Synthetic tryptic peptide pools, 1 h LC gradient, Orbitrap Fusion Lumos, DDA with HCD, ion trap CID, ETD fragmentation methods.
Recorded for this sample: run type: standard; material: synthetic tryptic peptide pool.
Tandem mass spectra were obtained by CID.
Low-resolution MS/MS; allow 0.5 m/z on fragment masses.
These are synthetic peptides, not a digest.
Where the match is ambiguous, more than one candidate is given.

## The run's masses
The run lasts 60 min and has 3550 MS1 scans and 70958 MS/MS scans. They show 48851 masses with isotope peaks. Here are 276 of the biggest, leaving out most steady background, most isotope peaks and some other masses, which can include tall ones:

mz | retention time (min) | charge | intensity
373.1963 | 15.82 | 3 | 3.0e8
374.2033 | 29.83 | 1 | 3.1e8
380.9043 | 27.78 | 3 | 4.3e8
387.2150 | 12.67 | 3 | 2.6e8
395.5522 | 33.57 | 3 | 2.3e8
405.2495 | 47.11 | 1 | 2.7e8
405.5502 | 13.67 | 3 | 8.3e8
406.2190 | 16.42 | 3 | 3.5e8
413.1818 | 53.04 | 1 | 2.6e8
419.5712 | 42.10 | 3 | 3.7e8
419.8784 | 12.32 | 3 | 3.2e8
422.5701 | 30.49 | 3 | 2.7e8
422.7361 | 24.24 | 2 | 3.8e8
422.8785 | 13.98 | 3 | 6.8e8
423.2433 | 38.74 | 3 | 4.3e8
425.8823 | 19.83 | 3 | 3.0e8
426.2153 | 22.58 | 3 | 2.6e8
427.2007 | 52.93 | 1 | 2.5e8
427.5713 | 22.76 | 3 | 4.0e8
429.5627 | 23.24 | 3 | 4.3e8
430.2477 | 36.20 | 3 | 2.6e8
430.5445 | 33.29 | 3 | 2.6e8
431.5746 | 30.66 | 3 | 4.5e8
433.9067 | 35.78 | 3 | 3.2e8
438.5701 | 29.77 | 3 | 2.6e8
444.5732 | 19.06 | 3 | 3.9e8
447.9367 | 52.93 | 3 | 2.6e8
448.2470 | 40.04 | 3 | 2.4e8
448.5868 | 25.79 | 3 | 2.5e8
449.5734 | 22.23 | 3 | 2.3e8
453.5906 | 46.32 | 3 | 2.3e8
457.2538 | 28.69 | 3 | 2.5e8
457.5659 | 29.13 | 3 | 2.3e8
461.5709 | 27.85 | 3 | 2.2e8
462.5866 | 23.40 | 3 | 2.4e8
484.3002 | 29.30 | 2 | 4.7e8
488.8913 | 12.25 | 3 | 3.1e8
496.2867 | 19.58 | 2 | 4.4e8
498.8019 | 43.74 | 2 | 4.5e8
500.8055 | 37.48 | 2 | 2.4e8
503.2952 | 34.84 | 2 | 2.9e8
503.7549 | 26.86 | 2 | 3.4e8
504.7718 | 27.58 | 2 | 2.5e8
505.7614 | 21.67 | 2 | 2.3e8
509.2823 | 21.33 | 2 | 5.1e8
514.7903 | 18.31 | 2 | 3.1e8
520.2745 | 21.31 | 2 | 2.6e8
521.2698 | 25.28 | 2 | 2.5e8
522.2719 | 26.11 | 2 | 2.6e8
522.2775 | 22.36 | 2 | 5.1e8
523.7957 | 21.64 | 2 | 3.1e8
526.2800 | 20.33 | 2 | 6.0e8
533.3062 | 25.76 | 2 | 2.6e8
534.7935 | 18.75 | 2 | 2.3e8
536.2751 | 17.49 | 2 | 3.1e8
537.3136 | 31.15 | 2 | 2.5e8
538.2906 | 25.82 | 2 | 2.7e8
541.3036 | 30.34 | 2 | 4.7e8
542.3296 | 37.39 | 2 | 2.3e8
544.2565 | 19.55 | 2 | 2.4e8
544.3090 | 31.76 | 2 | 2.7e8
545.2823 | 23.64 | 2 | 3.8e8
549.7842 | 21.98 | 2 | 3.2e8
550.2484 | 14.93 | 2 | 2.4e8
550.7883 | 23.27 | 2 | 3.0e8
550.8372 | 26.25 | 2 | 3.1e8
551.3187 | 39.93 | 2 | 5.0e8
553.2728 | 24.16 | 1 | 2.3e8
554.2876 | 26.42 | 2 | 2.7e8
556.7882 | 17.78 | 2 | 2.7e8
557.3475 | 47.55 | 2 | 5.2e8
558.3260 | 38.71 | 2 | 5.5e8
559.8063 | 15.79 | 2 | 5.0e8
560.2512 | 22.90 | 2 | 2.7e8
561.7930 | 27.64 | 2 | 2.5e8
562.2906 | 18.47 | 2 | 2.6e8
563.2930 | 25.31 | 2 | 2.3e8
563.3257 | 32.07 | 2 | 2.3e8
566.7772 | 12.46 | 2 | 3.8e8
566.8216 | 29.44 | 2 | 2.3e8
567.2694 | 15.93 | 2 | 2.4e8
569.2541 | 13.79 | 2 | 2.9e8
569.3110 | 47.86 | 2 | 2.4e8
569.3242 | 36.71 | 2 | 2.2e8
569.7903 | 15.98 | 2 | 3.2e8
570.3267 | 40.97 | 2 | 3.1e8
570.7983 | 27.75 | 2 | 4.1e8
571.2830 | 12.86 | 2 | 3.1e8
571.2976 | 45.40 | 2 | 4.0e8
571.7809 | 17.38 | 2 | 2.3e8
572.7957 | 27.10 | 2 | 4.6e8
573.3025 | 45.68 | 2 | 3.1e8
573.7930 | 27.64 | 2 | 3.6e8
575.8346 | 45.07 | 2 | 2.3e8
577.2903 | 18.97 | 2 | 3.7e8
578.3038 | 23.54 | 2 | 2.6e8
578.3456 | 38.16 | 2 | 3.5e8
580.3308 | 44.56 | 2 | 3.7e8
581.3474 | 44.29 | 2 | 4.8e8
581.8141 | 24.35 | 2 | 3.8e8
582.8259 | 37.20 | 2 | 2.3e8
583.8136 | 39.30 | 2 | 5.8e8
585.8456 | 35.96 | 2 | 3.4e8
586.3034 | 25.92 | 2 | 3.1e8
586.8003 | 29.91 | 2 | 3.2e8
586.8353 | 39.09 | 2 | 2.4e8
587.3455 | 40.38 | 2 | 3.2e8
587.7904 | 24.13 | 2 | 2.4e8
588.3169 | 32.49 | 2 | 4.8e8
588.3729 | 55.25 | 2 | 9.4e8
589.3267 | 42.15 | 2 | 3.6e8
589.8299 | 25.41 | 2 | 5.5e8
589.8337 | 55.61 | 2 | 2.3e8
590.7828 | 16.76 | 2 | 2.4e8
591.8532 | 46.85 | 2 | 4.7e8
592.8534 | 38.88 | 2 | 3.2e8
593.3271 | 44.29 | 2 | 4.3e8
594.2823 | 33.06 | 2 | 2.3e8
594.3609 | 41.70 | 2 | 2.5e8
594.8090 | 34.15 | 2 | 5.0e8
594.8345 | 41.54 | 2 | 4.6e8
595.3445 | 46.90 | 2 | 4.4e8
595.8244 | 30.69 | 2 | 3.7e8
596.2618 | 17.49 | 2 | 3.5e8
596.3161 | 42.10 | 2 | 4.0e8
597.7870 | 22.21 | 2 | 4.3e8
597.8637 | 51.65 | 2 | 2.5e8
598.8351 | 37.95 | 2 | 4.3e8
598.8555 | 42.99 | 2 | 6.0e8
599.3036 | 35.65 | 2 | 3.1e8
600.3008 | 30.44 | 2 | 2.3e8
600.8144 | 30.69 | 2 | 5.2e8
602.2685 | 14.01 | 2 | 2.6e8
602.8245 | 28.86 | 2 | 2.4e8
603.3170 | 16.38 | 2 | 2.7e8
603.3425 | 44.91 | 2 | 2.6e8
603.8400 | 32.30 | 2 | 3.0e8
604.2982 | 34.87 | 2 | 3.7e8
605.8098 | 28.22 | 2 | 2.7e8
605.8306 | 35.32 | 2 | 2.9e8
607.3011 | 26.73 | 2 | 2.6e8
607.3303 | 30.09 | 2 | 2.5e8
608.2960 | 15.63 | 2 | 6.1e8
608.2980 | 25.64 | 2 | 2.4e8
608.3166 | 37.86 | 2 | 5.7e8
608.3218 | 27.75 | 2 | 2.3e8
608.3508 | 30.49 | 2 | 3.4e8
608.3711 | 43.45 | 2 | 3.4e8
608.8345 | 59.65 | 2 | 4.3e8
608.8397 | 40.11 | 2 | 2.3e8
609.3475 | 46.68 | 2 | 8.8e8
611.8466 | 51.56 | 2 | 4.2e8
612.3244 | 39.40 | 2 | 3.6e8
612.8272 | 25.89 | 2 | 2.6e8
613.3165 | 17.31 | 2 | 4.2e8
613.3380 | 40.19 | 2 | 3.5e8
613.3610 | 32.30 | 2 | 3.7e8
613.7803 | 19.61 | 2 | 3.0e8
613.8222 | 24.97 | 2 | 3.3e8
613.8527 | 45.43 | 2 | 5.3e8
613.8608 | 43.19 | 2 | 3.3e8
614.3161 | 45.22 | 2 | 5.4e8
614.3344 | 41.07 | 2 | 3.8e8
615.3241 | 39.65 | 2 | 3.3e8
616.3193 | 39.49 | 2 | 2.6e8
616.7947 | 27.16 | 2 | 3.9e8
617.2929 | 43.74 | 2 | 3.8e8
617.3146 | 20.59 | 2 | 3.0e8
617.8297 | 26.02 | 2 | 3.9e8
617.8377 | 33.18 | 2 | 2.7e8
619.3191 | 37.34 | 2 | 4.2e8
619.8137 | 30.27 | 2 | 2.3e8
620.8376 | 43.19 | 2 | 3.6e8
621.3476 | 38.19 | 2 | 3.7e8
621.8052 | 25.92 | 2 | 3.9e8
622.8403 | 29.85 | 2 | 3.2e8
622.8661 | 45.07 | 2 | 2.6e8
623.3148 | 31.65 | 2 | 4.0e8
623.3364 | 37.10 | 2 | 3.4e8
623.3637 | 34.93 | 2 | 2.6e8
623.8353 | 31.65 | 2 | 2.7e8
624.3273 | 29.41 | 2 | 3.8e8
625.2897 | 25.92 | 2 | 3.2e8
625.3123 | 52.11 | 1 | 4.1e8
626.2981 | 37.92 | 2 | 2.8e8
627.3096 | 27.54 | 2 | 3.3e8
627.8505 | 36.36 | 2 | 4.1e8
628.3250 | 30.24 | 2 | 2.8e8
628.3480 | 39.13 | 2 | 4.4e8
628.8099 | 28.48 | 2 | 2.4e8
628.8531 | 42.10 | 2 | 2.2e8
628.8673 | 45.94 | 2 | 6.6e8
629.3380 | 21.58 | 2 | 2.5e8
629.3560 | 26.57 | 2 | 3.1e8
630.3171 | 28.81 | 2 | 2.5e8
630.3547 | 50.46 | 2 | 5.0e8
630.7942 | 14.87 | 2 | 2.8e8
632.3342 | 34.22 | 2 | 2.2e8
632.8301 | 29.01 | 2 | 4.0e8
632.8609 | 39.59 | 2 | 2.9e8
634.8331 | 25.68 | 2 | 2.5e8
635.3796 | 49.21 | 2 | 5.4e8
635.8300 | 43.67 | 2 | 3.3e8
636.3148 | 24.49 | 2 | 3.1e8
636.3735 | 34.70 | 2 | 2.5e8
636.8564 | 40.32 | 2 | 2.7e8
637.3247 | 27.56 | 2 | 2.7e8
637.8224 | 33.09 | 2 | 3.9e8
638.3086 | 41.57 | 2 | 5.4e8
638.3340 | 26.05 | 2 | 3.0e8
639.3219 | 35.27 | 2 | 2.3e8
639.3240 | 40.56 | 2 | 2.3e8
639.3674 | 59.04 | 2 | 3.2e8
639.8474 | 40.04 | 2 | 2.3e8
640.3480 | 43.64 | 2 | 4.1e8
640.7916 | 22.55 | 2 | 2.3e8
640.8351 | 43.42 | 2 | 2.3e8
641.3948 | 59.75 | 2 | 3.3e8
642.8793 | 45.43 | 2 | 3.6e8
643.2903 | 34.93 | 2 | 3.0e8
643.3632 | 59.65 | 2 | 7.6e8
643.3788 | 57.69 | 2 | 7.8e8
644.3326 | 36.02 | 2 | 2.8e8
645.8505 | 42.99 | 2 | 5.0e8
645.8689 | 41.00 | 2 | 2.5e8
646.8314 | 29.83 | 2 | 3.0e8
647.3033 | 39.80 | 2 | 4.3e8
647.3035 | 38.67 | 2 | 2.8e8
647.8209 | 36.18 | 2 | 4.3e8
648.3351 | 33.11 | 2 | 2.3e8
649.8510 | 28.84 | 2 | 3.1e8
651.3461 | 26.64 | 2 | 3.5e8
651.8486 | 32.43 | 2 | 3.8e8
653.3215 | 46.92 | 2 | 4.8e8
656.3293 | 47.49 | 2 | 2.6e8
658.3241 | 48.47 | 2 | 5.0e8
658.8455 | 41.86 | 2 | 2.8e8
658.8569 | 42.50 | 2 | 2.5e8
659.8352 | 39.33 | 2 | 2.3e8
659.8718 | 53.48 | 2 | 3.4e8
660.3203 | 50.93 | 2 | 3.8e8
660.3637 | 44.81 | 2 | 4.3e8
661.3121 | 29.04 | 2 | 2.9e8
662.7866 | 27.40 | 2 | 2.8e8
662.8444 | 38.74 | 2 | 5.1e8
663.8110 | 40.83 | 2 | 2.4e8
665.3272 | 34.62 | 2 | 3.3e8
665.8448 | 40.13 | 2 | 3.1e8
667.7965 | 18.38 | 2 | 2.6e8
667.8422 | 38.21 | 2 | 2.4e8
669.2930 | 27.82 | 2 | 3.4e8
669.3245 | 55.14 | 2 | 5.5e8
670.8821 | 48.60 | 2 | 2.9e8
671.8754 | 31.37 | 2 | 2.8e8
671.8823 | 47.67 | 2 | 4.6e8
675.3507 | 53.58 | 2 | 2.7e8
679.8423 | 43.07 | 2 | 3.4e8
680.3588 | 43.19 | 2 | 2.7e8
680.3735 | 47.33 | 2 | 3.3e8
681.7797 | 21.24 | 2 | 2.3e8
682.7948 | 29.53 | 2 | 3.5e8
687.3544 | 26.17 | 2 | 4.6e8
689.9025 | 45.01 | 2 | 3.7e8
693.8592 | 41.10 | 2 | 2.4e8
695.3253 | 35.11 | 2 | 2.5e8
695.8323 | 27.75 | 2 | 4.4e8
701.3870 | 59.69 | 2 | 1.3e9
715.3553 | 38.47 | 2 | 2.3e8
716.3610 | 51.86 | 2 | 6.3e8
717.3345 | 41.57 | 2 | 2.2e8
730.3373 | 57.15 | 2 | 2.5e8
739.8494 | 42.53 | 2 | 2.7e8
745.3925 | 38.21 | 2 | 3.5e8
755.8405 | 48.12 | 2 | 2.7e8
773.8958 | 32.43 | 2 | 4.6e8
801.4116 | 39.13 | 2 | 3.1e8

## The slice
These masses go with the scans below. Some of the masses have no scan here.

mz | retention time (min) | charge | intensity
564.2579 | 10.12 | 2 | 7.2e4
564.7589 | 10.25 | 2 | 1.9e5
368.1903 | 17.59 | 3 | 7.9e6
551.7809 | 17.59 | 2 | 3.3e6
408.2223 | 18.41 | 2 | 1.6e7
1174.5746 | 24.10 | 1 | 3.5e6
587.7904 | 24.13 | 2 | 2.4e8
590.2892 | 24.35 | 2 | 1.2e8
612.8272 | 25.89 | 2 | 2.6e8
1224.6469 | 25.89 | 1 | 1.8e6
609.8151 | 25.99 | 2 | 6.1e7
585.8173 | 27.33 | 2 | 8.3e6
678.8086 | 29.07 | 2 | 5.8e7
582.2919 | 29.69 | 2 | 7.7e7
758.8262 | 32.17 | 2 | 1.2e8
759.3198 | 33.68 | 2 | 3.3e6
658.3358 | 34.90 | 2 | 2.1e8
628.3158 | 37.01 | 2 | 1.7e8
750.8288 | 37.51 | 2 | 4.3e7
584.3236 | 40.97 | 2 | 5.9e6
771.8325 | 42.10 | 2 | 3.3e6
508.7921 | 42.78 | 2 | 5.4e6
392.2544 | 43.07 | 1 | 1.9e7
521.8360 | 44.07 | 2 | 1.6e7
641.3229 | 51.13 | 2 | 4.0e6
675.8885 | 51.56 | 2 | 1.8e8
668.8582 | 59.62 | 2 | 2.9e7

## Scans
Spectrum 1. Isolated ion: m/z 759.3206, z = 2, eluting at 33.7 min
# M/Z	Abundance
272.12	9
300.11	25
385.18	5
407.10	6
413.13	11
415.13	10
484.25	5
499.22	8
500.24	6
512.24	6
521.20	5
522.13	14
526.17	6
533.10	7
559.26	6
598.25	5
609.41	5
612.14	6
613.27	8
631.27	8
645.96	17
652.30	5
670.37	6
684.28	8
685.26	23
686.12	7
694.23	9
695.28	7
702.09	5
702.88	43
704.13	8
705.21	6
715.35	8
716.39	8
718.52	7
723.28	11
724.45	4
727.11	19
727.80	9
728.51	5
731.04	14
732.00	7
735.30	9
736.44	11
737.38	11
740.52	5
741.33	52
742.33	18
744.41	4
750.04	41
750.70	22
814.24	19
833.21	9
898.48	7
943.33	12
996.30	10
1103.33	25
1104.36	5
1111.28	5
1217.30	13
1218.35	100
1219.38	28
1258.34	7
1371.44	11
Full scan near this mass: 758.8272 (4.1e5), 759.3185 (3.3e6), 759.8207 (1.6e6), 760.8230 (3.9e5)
Fragment ions: 407.10 y3 +M(+15.99)IK; 522.13 y4 +N(+0.98); 685.26 y5 +Y; 814.24 y6 +E; 943.33 y7 +E; 1103.33 y8 +C(+57.02); 1218.35 y9 +D; 702.88 y10^2 +W; 300.11 b2 +IW; 415.13 b3 +D; 704.13 b5 +C(+57.02)E; 833.21 b6 +E; 996.30 b7 +Y; 1111.28 b8 +N(+0.98); 1258.34 b9 +M(+15.99); 1371.44 b10 +I; 272.12 a2; 750.04 parent-H2O^2; 1104.36 y8 M+1; 1219.38 y9 M+1
What it could be:
  IWDC(+57.02)EEYN(+0.98)M(+15.99)IK (prob. 0.99)

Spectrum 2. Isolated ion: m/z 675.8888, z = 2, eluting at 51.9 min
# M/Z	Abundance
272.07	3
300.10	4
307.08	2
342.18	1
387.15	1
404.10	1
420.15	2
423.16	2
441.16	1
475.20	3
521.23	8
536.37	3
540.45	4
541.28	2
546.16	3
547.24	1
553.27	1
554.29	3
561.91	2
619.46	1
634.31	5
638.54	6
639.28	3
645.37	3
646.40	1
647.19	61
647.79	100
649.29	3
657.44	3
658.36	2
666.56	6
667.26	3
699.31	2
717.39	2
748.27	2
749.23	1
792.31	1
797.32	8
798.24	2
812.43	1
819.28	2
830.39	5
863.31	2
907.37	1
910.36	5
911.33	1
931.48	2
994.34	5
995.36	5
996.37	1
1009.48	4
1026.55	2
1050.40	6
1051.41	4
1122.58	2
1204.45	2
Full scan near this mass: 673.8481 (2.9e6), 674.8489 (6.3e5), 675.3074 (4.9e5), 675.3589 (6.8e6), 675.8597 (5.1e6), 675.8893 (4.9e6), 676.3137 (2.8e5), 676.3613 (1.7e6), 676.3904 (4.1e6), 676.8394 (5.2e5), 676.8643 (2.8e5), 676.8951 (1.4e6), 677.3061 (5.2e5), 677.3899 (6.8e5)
Fragment ions: 307.08 y2 +C(+57.02)K; 420.15 y3 +L; 521.23 y4 +T; 634.31 y5 +L; 797.32 y6 +Y; 910.36 y7 +L; 1009.48 y8 +V; 554.29 b5; 717.39 b6 +Y; 830.39 b7 +L; 931.48 b8 +T; 423.16 b4-H2O; 536.37 b5-H2O; 798.24 y6 M+1; 911.33 y7 M+1
What it could be:
  EVIVLYLTLC(+57.02)K (prob. 0.99)

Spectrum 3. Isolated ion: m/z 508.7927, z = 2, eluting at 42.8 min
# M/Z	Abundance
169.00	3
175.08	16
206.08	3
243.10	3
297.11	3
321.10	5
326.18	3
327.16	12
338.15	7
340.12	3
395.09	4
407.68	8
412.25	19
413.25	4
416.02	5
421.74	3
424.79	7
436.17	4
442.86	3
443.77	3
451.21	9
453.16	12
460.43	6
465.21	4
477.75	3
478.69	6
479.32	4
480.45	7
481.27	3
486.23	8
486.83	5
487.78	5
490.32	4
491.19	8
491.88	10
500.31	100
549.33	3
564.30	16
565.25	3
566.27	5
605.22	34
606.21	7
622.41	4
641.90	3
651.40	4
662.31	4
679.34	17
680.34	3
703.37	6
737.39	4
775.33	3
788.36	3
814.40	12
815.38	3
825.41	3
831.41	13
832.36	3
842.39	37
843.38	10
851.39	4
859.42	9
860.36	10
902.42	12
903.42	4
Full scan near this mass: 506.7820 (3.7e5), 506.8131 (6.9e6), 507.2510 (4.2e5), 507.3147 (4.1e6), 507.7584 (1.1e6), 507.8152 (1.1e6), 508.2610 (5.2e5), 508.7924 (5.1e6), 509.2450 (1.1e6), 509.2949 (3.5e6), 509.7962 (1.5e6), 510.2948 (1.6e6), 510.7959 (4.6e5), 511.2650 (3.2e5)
Fragment ions: 395.09 y3 +DNF; 605.22 y5 +PI; 775.33 y7 +GL; 412.25 b4; 622.41 b6 +PI; 737.39 b7 +D; 851.39 b8 +N; 490.32 y4-H2O; 413.25 b4 M+1; 606.21 y5 M+1
What it could be:
  IKGLPIDNF (prob. 0.99)

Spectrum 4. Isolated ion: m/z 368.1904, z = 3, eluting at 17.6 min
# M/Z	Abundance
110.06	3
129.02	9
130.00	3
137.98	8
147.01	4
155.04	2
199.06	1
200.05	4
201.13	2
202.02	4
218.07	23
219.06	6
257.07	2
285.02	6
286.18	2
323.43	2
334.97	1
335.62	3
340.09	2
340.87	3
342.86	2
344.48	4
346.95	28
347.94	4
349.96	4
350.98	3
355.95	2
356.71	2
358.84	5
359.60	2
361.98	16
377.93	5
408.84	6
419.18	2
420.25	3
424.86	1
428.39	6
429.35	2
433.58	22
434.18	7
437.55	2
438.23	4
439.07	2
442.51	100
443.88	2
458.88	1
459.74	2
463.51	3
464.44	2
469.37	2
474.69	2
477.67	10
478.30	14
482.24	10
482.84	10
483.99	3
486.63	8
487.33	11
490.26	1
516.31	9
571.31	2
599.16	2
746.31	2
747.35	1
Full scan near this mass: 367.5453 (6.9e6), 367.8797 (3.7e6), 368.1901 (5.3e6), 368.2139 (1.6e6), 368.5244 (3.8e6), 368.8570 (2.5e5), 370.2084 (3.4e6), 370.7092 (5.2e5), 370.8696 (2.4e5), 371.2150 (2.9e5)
Fragment ions: 147.01 y1 +K; 346.95 y3 +LS; 571.31 y5 +SH; 442.51 y8^2 +EAL; 516.31 y9^2 +M(+15.99); 129.02 y1-H2O; 433.58 y8-H2O^2; 361.98 parent-H2O^3
What it could be:
  AM(+15.99)EALSHLSK (prob. 0.99)

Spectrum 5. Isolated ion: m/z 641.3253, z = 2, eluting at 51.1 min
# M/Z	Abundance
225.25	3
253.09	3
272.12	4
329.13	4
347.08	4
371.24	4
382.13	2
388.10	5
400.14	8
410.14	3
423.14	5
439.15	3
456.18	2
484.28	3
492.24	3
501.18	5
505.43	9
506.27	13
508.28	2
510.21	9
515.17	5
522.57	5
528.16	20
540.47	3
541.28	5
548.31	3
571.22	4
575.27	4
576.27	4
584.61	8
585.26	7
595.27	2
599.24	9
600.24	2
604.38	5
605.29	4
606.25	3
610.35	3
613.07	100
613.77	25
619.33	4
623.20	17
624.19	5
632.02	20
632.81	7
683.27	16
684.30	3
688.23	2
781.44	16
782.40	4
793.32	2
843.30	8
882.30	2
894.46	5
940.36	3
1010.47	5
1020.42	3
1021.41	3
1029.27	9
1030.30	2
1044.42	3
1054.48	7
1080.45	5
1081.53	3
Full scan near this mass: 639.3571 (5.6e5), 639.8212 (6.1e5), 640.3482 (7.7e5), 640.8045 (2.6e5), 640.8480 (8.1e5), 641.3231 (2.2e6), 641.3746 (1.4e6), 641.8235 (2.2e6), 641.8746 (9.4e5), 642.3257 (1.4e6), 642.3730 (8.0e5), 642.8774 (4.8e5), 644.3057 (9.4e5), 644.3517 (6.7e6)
Fragment ions: 329.13 y3 +PGR; 400.14 y4 +A; 683.27 y7 +PAD; 843.30 y8 +C(+57.02); 1029.27 y9 +W; 253.09 b2 +(+26.02)-LL; 439.15 b3 +W; 599.24 b4 +C(+57.02); 882.30 b7 +PAD; 382.13 y4-H2O; 506.27 y9-H2O^2; 571.22 a4; 632.02 parent-H2O^2; 600.24 b4 M+1; 684.30 y7 M+1; 1030.30 y9 M+1
What it could be:
  (+26.02)-LLWC(+57.02)PADAPGR (prob. 0.85)

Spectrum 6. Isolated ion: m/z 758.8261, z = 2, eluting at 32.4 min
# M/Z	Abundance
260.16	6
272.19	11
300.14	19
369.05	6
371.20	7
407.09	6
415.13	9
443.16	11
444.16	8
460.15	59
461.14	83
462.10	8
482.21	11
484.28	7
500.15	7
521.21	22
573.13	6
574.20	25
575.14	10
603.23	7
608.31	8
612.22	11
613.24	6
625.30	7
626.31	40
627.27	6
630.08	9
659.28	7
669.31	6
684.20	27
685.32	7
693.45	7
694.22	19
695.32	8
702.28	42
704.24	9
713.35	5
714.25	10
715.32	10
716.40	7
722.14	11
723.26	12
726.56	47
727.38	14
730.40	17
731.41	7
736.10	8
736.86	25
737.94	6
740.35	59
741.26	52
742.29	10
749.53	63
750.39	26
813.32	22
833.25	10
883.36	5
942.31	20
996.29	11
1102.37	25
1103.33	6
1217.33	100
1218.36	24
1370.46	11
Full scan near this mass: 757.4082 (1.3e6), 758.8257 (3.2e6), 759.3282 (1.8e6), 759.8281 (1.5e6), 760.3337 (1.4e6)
Against scan 1, the neutral mass is about 0.99 Da lighter. The peaks in common include scan 1's b2, b3, b5, b6 and b7.
Fragment ions: 260.16 y2 +IK; 521.21 y4 +NM(+15.99); 684.20 y5 +Y; 813.32 y6 +E; 942.31 y7 +E; 1102.37 y8 +C(+57.02); 1217.33 y9 +D; 702.28 y10^2 +W; 300.14 b2 +IW; 415.13 b3 +D; 575.14 b4 +C(+57.02); 704.24 b5 +E; 833.25 b6 +E; 996.29 b7 +Y; 1370.46 b10 +NM(+15.99)I; 272.19 a2; 749.53 parent-H2O^2; 685.32 y5 M+1; 1103.33 y8 M+1; 1218.36 y9 M+1
What it could be:
  IWDC(+57.02)EEYNM(+15.99)IK (prob. 0.99)

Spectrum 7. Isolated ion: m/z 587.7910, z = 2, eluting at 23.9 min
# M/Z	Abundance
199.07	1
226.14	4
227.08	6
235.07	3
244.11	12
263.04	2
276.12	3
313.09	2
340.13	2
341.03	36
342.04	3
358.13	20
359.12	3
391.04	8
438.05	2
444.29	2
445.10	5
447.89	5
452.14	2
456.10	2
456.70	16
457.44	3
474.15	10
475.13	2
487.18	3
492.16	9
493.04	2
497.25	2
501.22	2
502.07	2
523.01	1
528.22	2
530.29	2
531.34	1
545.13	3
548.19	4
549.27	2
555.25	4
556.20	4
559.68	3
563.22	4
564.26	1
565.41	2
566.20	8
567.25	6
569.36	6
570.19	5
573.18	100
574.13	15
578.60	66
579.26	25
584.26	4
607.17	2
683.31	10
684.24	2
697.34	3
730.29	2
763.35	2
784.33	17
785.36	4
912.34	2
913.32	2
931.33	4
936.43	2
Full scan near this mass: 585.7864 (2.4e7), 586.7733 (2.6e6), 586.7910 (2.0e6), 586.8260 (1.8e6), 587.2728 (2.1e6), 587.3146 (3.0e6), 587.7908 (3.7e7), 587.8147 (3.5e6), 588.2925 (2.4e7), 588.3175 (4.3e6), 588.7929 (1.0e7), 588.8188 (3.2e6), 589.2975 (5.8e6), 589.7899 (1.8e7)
Fragment ions: 244.11 y2 +PK; 358.13 y3 +N; 487.18 y4 +E; 584.26 y5 +P; 683.31 y6 +V; 784.33 y7 +T; 456.70 y8^2 +Q; 263.04 b2 +DF; 391.04 b3 +Q; 492.16 b4 +T; 931.33 b8; 226.14 y2-H2O; 227.08 y2-NH3; 340.13 y3-H2O; 341.03 y3-NH3; 566.20 y5-H2O; 474.15 b4-H2O; 573.18 b5-H2O; 913.32 b8-H2O; 235.07 a2; 563.22 a5; 578.60 parent-H2O^2; 359.12 y3 M+1; 493.04 b4 M+1; 574.13 b5-H2O M+1; 684.24 y6 M+1; 785.36 y7 M+1
What it could be:
  DFQTVPENPK (prob. 0.99)

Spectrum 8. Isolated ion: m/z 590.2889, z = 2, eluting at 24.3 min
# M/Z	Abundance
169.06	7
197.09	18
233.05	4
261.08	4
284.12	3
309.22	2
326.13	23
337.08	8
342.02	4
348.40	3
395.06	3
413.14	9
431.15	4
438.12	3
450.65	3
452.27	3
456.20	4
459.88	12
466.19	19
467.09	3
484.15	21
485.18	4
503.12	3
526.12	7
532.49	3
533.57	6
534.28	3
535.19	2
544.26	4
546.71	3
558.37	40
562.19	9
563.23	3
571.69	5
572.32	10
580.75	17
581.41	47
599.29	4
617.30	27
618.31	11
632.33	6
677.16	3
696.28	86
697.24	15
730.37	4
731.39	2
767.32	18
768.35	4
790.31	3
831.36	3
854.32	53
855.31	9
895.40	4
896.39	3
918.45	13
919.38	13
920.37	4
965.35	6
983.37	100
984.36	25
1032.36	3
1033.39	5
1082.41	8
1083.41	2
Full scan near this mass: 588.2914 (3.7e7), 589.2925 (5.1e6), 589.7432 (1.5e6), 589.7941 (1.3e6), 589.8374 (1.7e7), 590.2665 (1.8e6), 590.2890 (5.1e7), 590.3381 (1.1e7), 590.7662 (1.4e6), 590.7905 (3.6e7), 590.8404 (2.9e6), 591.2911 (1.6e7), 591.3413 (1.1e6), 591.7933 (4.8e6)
Fragment ions: 452.27 y4; 599.29 y5 +M(+15.99); 696.28 y6 +P; 767.32 y7 +A; 854.32 y8 +S; 983.37 y9 +E; 1082.41 y10 +V; 197.09 b2 +PV; 326.13 b3 +E; 413.14 b4 +S; 484.15 b5 +A; 1033.39 b10; 965.35 y9-H2O; 395.06 b4-H2O; 466.19 b5-H2O; 169.06 a2; 456.20 a5; 581.41 parent-H2O^2; 467.09 b5-H2O M+1; 485.18 b5 M+1; 697.24 y6 M+1; 768.35 y7 M+1; 855.31 y8 M+1; 984.36 y9 M+1; 1083.41 y10 M+1
What it could be:
  PVESAPM(+15.99)FSAK (prob. 0.99)

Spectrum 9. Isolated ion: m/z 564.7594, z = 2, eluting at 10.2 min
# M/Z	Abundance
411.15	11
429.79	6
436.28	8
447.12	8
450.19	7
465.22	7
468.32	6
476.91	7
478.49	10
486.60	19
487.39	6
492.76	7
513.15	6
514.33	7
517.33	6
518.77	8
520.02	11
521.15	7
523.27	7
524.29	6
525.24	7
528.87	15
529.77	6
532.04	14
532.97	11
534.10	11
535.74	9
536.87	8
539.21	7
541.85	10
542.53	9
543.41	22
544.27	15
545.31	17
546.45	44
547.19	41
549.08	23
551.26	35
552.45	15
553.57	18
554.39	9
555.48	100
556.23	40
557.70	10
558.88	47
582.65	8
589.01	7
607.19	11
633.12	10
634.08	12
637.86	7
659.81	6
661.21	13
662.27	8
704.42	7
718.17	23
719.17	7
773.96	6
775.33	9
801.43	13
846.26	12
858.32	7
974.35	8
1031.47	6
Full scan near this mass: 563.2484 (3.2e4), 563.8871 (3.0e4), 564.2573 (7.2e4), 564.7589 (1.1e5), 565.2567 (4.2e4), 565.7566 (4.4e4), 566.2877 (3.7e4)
Fragment ions: 447.12 y4; 633.12 y6 +GE; 704.42 y7 +A; 801.43 y8 +P; 858.32 y9 +G; 429.79 y9^2; 535.74 y11^2 +PD; 534.10 b7-H2O; 555.48 parent-H2O^2
What it could be:
  GPDGPAGEQGSR at M+1 (prob. 0.99)

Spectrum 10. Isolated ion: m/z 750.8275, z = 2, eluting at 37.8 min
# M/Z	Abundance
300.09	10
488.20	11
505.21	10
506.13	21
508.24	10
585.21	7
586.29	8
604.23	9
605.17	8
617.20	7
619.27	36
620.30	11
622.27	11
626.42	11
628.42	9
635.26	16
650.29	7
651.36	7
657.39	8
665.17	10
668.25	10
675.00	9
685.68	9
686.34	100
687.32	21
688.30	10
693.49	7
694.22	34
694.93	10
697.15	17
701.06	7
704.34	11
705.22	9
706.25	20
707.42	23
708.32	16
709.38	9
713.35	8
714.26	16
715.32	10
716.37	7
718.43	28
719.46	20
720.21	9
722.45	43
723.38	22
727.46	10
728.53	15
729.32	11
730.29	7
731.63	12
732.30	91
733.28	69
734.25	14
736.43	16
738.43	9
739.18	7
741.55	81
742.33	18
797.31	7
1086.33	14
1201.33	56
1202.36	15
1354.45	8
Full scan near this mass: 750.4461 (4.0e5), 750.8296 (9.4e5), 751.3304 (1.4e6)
Relative to scan 6, this peptide measures about 16.00 Da lighter. Shared peaks include scan 6's b2 and b5. Shifted by that mass: scan 6's b10 to 1354.45, y4 to 505.21, y5 to 668.25, y6 to 797.31, y8 to 1086.33.
Fragment ions: 505.21 y4; 668.25 y5 +Y; 797.31 y6 +E; 1086.33 y8 +C(+57.02)E; 1201.33 y9 +D; 694.22 y10^2 +W; 300.09 b2 +IW; 704.34 b5 +DC(+57.02)E; 1354.45 b10; 488.20 y4-NH3; 650.29 y5-H2O; 686.34 b5-H2O; 741.55 parent-H2O^2; 687.32 b5-H2O M+1; 1202.36 y9 M+1
What it could be:
  IWDC(+57.02)EEYNMIK (prob. 0.99)

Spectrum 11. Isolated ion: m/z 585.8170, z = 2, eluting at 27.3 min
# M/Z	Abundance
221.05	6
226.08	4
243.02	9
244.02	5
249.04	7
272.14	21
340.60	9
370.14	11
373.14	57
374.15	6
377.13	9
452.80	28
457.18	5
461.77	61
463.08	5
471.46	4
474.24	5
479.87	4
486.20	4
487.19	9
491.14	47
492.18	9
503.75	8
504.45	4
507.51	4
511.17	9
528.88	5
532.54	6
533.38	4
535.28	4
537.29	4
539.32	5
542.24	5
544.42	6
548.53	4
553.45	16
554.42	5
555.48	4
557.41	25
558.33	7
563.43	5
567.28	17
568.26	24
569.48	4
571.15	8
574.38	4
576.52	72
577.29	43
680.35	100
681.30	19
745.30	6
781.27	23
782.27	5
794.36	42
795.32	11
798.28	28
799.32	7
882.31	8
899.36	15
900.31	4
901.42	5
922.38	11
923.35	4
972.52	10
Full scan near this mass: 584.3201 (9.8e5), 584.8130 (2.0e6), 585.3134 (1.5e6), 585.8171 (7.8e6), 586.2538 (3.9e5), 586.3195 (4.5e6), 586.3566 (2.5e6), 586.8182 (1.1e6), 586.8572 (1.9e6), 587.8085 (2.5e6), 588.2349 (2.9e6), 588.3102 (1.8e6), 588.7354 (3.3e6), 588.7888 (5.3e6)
Fragment ions: 272.14 y2 +PR; 373.14 y3 +T; 486.20 y4 +I; 680.35 y6 +PP; 340.60 y6^2; 794.36 y7 +N; 922.38 y8 +Q; 461.77 y8^2; 535.28 y9^2 +F; 249.04 b2 +TF; 377.13 b3 +Q; 491.14 b4 +N; 798.28 b7 +PPI; 899.36 b8 +T; 452.80 y8-H2O^2; 474.24 b4-NH3; 571.15 b5-NH3; 781.27 b7-NH3; 882.31 b8-NH3; 221.05 a2; 463.08 a4; 576.52 parent-H2O^2; 374.15 y3 M+1; 492.18 b4 M+1; 681.30 y6 M+1; 782.27 b7-NH3 M+1; 795.32 y7 M+1; 799.32 b7 M+1; 900.31 b8 M+1; 923.35 y8 M+1
What it could be:
  TFQNPPITPR (prob. 0.99)

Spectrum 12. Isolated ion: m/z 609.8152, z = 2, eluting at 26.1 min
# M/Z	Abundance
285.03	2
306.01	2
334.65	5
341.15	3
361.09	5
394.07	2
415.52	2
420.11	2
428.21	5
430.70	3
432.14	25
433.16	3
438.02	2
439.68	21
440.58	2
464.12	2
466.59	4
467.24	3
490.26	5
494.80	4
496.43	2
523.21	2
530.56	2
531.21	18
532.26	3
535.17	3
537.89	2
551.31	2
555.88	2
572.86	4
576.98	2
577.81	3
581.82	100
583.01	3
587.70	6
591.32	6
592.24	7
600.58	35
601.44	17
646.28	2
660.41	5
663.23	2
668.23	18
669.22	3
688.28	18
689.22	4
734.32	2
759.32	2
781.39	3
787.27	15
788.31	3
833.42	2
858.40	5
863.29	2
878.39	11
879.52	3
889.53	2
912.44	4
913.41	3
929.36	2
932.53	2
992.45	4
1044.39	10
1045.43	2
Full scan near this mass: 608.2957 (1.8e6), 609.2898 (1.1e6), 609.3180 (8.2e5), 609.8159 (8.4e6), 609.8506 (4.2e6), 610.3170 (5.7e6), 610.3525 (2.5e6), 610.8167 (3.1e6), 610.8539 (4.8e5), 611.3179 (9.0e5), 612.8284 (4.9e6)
Fragment ions: 361.09 y3 +ADR; 432.14 y4 +A; 531.21 y5 +V; 668.23 y6 +H; 334.65 y6^2; 781.39 y7 +L; 878.39 y8 +P; 439.68 y8^2; 490.26 y9^2 +T; 341.15 b3 +(-17.03)-QQT; 688.28 b6 +PLH; 787.27 b7 +V; 858.40 b8 +A; 929.36 b9 +A; 1044.39 b10 +D; 420.11 b4-H2O; 912.44 b9-NH3; 759.32 a7; 600.58 parent-H2O^2; 433.16 y4 M+1; 532.26 y5 M+1; 669.22 y6 M+1; 689.22 b6 M+1; 788.31 b7 M+1; 879.52 y8 M+1; 913.41 b9-NH3 M+1; 1045.43 b10 M+1
What it could be:
  (-17.03)-QQTPLHVAADR (prob. 0.99)

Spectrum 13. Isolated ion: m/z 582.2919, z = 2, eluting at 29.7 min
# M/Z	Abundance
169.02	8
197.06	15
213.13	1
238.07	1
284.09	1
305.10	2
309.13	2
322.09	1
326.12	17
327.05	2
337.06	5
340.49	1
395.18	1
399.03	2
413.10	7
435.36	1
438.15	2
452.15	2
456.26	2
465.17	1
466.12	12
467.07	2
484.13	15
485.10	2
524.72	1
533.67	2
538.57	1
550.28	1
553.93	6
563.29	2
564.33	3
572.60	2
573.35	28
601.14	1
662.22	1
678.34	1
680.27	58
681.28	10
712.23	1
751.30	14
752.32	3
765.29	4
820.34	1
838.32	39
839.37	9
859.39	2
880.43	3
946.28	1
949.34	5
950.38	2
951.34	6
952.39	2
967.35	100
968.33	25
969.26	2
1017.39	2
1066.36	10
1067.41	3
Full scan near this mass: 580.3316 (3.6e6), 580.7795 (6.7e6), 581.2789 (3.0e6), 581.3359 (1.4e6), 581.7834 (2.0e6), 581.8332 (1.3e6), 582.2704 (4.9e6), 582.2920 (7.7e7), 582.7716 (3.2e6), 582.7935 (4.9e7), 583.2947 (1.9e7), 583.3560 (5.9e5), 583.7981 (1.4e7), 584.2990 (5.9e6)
Relative to scan 8, the neutral mass is about 15.99 Da lighter. Recurring here: that scan's b2, b3, b4, b5 and y4. Shifted by that mass: that scan's y6 to 680.27, y7 to 751.30, y8 to 838.32, y9 to 967.35, y10 to 1066.36.
Fragment ions: 305.10 y3 +SAK; 452.15 y4 +F; 680.27 y6 +PM; 751.30 y7 +A; 838.32 y8 +S; 967.35 y9 +E; 1066.36 y10 +V; 533.67 y10^2; 197.06 b2 +PV; 326.12 b3 +E; 413.10 b4 +S; 484.13 b5 +A; 949.34 y9-H2O; 466.12 b5-H2O; 563.29 b6-H2O; 169.02 a2; 456.26 a5; 573.35 parent-H2O^2; 467.07 b5-H2O M+1; 485.10 b5 M+1; 681.28 y6 M+1; 752.32 y7 M+1; 839.37 y8 M+1; 968.33 y9 M+1; 1067.41 y10 M+1
What it could be:
  PVESAPMFSAK (prob. 0.99)

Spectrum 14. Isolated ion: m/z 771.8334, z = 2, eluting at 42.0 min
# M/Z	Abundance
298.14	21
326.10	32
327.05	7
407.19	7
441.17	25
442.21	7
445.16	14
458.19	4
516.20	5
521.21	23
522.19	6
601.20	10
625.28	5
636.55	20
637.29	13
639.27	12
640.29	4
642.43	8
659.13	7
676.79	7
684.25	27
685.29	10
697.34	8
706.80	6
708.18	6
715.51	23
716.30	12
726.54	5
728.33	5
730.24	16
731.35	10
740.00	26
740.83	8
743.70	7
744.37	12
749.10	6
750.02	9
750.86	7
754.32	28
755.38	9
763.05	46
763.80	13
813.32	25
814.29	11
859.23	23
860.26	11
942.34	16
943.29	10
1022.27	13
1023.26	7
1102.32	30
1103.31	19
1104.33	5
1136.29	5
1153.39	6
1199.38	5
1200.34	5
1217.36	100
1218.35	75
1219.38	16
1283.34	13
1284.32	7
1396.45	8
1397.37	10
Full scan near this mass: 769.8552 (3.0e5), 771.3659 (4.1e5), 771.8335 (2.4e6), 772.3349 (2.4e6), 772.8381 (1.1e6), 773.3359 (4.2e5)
Compared with scan 6, this peptide measures about 26.01 Da heavier. The peaks in common include that scan's y4, y5, y6, y7, y8 and y9. Moved by the same mass: scan 6's b2 to 326.10, b3 to 441.17, b4 to 601.20, b5 to 730.24, b6 to 859.23.
Fragment ions: 407.19 y3 +M(+15.99)IK; 521.21 y4 +N; 684.25 y5 +Y; 813.32 y6 +E; 942.34 y7 +E; 1102.32 y8 +C(+57.02); 1217.36 y9 +D; 326.10 b2 +(+26.02)-IW; 441.17 b3 +D; 601.20 b4 +C(+57.02); 730.24 b5 +E; 859.23 b6 +E; 1022.27 b7 +Y; 1136.29 b8 +N; 1283.34 b9 +M(+15.99); 1396.45 b10 +I; 1199.38 y9-H2O; 1200.34 y9-NH3; 298.14 a2; 763.05 parent-H2O^2; 442.21 b3 M+1; 522.19 y4 M+1; 685.29 y5 M+1; 731.35 b5 M+1; 814.29 y6 M+1; 860.26 b6 M+1; 943.29 y7 M+1; 1023.26 b7 M+1; 1103.31 y8 M+1; 1218.35 y9 M+1; 1284.32 b9 M+1
What it could be:
  (+26.02)-IWDC(+57.02)EEYNM(+15.99)IK (prob. 0.85)

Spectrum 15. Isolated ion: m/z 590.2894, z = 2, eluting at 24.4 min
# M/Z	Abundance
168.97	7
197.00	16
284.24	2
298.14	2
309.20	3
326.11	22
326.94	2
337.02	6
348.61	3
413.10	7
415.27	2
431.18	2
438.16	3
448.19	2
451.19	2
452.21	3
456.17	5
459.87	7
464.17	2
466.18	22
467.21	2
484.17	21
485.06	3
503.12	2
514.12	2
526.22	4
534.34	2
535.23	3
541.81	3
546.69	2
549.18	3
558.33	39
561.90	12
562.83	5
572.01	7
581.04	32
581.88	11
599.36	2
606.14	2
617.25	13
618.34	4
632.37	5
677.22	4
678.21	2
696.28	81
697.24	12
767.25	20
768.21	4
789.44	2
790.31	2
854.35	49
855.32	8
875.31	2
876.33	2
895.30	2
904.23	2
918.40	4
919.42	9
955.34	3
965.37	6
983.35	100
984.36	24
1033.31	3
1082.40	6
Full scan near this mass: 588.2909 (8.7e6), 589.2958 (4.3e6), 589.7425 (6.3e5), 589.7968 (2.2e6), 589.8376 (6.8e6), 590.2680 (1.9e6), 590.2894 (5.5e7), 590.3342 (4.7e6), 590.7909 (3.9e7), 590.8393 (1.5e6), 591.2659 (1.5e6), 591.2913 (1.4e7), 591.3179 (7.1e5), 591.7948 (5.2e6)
Same precursor as scan 8 and at about the same time. Recurring here: that scan's b5, b10, y4, y6, y7, y8, y9 and y10.
Fragment ions: 452.21 y4; 696.28 y6 +PM(+15.99); 348.61 y6^2; 767.25 y7 +A; 854.35 y8 +S; 983.35 y9 +E; 1082.40 y10 +V; 541.81 y10^2; 197.00 b2 +PV; 326.11 b3 +E; 413.10 b4 +S; 484.17 b5 +A; 875.31 b8 +PM(+15.99)F; 1033.31 b10 +SA; 965.37 y9-H2O; 466.18 b5-H2O; 168.97 a2; 456.17 a5; 581.04 parent-H2O^2; 467.21 b5-H2O M+1; 485.06 b5 M+1; 697.24 y6 M+1; 768.21 y7 M+1; 855.32 y8 M+1; 984.36 y9 M+1
What it could be:
  PVESAPM(+15.99)FSAK (prob. 0.99)

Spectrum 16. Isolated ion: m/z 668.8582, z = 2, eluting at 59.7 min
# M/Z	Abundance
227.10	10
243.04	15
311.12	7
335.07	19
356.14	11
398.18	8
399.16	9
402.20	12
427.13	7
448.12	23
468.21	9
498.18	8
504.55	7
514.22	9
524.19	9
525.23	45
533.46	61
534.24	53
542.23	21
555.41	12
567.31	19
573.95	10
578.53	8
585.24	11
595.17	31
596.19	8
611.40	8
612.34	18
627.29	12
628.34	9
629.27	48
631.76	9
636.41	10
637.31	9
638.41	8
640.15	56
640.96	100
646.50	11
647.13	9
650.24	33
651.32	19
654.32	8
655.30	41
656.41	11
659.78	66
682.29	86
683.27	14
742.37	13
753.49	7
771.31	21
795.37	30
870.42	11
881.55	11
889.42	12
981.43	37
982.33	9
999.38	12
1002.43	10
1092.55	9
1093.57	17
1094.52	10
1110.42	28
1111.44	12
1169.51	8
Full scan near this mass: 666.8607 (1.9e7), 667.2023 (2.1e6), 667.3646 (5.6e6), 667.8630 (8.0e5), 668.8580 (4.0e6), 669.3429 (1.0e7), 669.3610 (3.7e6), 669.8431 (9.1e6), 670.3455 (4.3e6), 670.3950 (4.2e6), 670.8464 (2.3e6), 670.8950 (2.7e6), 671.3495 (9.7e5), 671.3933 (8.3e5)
Fragment ions: 335.07 y2 +C(+57.02)R; 448.12 y3 +L; 595.17 y4 +F; 682.29 y5 +S; 795.37 y6 +L; 398.18 y6^2; 981.43 y7 +W; 1110.42 y8 +E; 612.34 y9^2 +L; 227.10 b2 +LL; 356.14 b3 +E; 542.23 b4 +W; 655.30 b5 +L; 742.37 b6 +S; 889.42 b7 +F; 1002.43 b8 +L; 524.19 b4-H2O; 514.22 a4; 627.29 a5; 659.78 parent-H2O^2; 596.19 y4 M+1; 656.41 b5 M+1; 683.27 y5 M+1; 982.33 y7 M+1; 1111.44 y8 M+1
What it could be:
  LLEWLSFLC(+57.02)R (prob. 0.99)

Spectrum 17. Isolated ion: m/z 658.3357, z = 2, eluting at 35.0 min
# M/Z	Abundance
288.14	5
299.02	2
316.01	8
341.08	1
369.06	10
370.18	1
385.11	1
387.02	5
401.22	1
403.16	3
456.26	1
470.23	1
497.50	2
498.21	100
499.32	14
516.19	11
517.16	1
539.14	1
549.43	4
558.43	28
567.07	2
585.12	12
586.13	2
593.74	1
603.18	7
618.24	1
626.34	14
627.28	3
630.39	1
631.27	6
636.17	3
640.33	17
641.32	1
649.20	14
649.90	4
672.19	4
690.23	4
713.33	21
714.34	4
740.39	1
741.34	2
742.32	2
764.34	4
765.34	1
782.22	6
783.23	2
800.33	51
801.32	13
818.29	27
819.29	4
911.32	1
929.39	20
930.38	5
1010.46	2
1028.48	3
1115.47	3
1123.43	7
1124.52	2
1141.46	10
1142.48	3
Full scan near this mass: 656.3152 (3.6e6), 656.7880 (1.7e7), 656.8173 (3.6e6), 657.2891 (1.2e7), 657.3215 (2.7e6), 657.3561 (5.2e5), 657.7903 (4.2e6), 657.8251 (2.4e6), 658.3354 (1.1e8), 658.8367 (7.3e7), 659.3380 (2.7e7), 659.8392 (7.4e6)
Fragment ions: 288.14 y2 +LR; 401.22 y3 +L; 498.21 y4 +P; 626.34 y5 +Q; 713.33 y6 +S; 800.33 y7 +S; 929.39 y8 +E; 1115.47 y9 +W; 558.43 y9^2; 387.02 b3 +EAW; 516.19 b4 +E; 603.18 b5 +S; 690.23 b6 +S; 818.29 b7 +Q; 1028.48 b9 +PL; 1141.46 b10 +L; 369.06 b3-H2O; 585.12 b5-H2O; 672.19 b6-H2O; 1010.46 b9-H2O; 1123.43 b10-H2O; 649.20 parent-H2O^2; 370.18 b3-H2O M+1; 499.32 y4 M+1; 517.16 b4 M+1; 586.13 b5-H2O M+1; 627.28 y5 M+1; 714.34 y6 M+1; 801.32 y7 M+1; 819.29 b7 M+1; 930.38 y8 M+1; 1142.48 b10 M+1
What it could be:
  EAWESSQPLLR (prob. 0.99)

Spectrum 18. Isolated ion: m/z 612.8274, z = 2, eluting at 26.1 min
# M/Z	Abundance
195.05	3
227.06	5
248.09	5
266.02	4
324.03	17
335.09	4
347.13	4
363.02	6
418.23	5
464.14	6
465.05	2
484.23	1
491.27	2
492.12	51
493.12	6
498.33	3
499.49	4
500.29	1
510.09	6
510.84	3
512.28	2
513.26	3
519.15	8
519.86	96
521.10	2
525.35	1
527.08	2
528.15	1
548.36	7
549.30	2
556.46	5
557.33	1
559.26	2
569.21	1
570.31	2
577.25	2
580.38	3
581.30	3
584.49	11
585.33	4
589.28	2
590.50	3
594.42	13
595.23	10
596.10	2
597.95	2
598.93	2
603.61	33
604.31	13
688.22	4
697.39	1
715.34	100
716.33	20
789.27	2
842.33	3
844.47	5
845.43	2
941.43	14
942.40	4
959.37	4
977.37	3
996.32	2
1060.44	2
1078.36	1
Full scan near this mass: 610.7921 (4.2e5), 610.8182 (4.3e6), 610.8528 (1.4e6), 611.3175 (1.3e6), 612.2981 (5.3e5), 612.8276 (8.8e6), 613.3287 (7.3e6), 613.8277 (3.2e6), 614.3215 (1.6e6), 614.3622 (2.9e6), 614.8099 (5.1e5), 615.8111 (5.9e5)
Fragment ions: 248.09 y2 +TK; 347.13 y3 +V; 418.23 y4 +A; 519.15 y5 +T; 715.34 y7 +PV; 844.47 y8 +E; 941.43 y9 +P; 519.86 y10^2 +P; 548.36 y11^2 +G; 510.09 b5; 977.37 b10; 266.02 b3-H2O; 363.02 b4-H2O; 492.12 b5-H2O; 688.22 b7-H2O; 789.27 b8-H2O; 959.37 b10-H2O; 1060.44 b11-H2O; 603.61 parent-H2O^2; 716.33 y7 M+1; 845.43 y8 M+1; 942.40 y9 M+1
What it could be:
  EGPPEPVTAVTK (prob. 0.99)

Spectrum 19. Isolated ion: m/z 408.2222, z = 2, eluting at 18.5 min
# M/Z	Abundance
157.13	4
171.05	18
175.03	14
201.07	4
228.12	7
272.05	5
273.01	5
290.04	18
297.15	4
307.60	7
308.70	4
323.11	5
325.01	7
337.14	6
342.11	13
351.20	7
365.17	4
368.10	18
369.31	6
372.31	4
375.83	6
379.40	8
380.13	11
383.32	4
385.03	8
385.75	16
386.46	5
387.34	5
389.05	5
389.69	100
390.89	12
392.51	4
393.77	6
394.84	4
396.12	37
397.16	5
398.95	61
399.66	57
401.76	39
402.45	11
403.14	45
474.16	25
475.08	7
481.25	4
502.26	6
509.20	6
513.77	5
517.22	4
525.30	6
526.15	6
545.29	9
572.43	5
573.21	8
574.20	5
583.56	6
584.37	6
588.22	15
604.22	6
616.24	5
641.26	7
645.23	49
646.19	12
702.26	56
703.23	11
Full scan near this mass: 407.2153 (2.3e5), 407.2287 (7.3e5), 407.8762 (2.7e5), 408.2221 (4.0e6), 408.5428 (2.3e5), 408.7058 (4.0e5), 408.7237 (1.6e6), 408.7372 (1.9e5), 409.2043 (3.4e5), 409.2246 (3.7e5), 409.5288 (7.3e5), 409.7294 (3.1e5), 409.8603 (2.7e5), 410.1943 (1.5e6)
Fragment ions: 175.03 y1 +R; 290.04 y2 +D; 403.14 y3 +L; 474.16 y4 +A; 588.22 y5 +N; 645.23 y6 +G; 702.26 y7 +G; 171.05 b2 +LG; 228.12 b3 +G; 342.11 b4 +N; 641.26 b7 +ALD; 272.05 y2-H2O; 273.01 y2-NH3; 396.12 b5-NH3; 509.20 b6-NH3; 398.95 parent-H2O^2; 397.16 b5-NH3 M+1; 475.08 y4 M+1; 646.19 y6 M+1; 703.23 y7 M+1
What it could be:
  LGGNALDR (prob. 0.99)

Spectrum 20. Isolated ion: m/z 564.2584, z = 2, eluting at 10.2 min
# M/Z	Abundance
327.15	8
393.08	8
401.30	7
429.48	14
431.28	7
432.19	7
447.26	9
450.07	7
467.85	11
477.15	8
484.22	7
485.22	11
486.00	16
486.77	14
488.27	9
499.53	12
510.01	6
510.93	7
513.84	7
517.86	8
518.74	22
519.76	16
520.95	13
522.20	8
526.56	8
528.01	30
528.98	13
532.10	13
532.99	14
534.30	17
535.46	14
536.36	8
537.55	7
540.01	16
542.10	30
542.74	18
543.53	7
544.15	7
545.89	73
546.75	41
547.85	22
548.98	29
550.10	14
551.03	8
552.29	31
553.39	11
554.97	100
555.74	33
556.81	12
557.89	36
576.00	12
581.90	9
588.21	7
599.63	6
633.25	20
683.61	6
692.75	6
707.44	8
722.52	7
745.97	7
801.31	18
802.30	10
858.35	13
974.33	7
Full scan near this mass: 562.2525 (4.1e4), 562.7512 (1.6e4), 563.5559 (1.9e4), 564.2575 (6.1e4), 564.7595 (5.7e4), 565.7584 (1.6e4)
Fragment ions: 447.26 y4; 576.00 y5 +E; 633.25 y6 +G; 801.31 y8 +PA; 401.30 y8^2; 858.35 y9 +G; 327.15 b4; 552.29 b7 +PAG; 477.15 b6-H2O; 534.30 b7-H2O; 554.97 parent-H2O^2; 553.39 b7 M+1; 802.30 y8 M+1
What it could be:
  GPDGPAGEQGSR (prob. 0.99)

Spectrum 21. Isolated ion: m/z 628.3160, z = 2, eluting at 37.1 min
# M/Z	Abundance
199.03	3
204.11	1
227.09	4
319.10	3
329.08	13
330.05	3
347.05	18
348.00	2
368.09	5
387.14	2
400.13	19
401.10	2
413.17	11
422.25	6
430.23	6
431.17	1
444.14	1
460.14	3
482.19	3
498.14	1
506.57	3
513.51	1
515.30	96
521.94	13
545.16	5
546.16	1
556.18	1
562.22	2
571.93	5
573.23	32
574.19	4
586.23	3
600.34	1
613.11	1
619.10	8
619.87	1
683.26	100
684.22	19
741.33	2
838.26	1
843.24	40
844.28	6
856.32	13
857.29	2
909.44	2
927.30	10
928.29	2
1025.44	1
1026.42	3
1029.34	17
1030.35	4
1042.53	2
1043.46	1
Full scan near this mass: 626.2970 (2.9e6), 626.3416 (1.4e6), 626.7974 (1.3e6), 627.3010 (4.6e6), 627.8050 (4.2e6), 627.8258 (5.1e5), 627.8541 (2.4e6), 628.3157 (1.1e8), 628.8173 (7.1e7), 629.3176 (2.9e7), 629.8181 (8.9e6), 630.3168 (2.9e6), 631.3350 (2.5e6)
Compared with scan 5, the neutral mass is about 26.02 Da lighter. The peaks in common include that scan's y3, y4, y7, y8 and y9. Shifted by that mass: that scan's b2 to 227.09, b3 to 413.17, b4 to 573.23, b7 to 856.32.
Fragment ions: 329.08 y3 +PGR; 400.13 y4 +A; 586.23 y6 +AD; 683.26 y7 +P; 843.24 y8 +C(+57.02); 422.25 y8^2; 1029.34 y9 +W; 571.93 y10^2 +L; 227.09 b2 +LL; 413.17 b3 +W; 573.23 b4 +C(+57.02); 741.33 b6 +PA; 856.32 b7 +D; 927.30 b8 +A; 838.26 b7-H2O; 199.03 a2; 545.16 a4; 515.30 y5 or y9^2; 619.10 parent-H2O^2; 401.10 y4 M+1; 574.19 b4 M+1; 684.22 y7 M+1; 844.28 y8 M+1; 857.29 b7 M+1; 928.29 b8 M+1; 1030.35 y9 M+1
What it could be:
  LLWC(+57.02)PADAPGR (prob. 0.99)

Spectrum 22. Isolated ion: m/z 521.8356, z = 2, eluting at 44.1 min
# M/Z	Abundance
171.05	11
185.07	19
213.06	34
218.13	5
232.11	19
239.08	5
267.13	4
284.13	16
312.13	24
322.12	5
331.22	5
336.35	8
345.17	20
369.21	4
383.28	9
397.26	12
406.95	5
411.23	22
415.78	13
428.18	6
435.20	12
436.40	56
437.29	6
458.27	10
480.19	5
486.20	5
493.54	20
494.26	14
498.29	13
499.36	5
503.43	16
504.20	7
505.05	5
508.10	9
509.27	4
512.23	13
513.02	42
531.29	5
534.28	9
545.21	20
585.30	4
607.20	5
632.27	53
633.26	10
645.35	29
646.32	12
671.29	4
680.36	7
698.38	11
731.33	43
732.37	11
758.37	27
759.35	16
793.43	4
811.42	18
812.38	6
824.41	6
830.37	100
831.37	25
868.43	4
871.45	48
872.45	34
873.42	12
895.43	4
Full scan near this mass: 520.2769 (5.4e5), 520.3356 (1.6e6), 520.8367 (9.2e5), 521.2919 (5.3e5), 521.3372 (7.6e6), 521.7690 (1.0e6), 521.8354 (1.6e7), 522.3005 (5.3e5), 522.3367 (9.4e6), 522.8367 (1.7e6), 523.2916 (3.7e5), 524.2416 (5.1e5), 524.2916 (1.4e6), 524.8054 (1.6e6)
Fragment ions: 232.11 y2 +GR; 345.17 y3 +L; 458.27 y4 +L; 545.21 y5 +S; 632.27 y6 +S; 731.33 y7 +V; 830.37 y8 +V; 415.78 y8^2; 213.06 b2 +LV; 312.13 b3 +V; 411.23 b4 +V; 498.29 b5 +S; 585.30 b6 +S; 698.38 b7 +L; 811.42 b8 +L; 868.43 b9 +G; 480.19 b5-H2O; 680.36 b7-H2O; 793.43 b8-H2O; 185.07 a2; 284.13 a3; 383.28 a4; 513.02 parent-H2O^2; 499.36 b5 M+1; 633.26 y6 M+1; 732.37 y7 M+1; 831.37 y8 M+1
What it could be:
  LVVVSSLLGR (prob. 0.99)

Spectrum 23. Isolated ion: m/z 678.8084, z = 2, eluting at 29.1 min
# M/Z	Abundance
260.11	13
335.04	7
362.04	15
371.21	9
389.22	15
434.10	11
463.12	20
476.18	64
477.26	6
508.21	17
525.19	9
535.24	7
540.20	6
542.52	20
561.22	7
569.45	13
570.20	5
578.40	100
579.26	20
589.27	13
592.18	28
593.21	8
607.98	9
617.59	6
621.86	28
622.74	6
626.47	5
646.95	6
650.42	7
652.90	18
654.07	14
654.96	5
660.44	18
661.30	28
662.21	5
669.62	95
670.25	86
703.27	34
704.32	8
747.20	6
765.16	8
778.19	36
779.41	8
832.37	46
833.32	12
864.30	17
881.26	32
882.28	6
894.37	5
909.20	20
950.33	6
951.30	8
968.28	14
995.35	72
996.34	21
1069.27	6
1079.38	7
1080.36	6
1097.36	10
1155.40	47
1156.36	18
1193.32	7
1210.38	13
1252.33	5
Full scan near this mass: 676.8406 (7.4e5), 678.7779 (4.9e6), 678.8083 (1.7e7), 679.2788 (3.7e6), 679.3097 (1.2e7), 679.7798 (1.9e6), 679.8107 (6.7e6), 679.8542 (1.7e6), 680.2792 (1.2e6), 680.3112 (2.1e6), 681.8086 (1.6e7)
Fragment ions: 260.11 y2 +LK; 389.22 y3 +E; 476.18 y4 +S; 589.27 y5 +I; 703.27 y6 +N; 832.37 y7 +E; 995.35 y8 +Y; 1155.40 y9 +C(+57.02); 578.40 y9^2; 621.86 y10^2 +S; 362.04 b3 +NSC(+57.02); 525.19 b4 +Y; 881.26 b7 +ENI; 968.28 b8 +S; 1097.36 b9 +E; 1210.38 b10 +L; 371.21 y3-H2O; 508.21 b4-NH3; 864.30 b7-NH3; 950.33 b8-H2O; 951.30 b8-NH3; 1079.38 b9-H2O; 1193.32 b10-NH3; 1069.27 a9; 669.62 parent-H2O^2; 477.26 y4 M+1; 704.32 y6 M+1; 833.32 y7 M+1; 882.28 b7 M+1; 996.34 y8 M+1; 1156.36 y9 M+1
What it could be:
  NSC(+57.02)YENISELK (prob. 0.99)

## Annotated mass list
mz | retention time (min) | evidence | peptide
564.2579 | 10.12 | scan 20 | GPDGPAGEQGSR
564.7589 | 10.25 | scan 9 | GPDGPAGEQGSR at M+1
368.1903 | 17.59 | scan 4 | AM(+15.99)EALSHLSK
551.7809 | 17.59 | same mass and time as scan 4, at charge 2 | AM(+15.99)EALSHLSK
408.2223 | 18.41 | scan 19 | LGGNALDR
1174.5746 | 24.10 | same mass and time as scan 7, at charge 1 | DFQTVPENPK
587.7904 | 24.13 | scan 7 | DFQTVPENPK
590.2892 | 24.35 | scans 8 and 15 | PVESAPM(+15.99)FSAK
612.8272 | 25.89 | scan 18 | EGPPEPVTAVTK
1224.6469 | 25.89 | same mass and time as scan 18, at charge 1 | EGPPEPVTAVTK
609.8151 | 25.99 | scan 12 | (-17.03)-QQTPLHVAADR
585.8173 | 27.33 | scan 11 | TFQNPPITPR
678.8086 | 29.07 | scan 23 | NSC(+57.02)YENISELK
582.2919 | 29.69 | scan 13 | PVESAPMFSAK
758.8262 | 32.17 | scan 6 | IWDC(+57.02)EEYNM(+15.99)IK
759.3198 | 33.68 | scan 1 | IWDC(+57.02)EEYN(+0.98)M(+15.99)IK
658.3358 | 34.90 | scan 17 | EAWESSQPLLR
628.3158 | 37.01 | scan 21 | LLWC(+57.02)PADAPGR
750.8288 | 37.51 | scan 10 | IWDC(+57.02)EEYNMIK
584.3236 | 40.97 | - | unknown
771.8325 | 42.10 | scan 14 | (+26.02)-IWDC(+57.02)EEYNM(+15.99)IK
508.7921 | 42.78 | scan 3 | IKGLPIDNF
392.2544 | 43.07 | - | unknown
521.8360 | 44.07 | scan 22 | LVVVSSLLGR
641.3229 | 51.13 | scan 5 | (+26.02)-LLWC(+57.02)PADAPGR
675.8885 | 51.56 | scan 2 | EVIVLYLTLC(+57.02)K
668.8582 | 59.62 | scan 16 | LLEWLSFLC(+57.02)R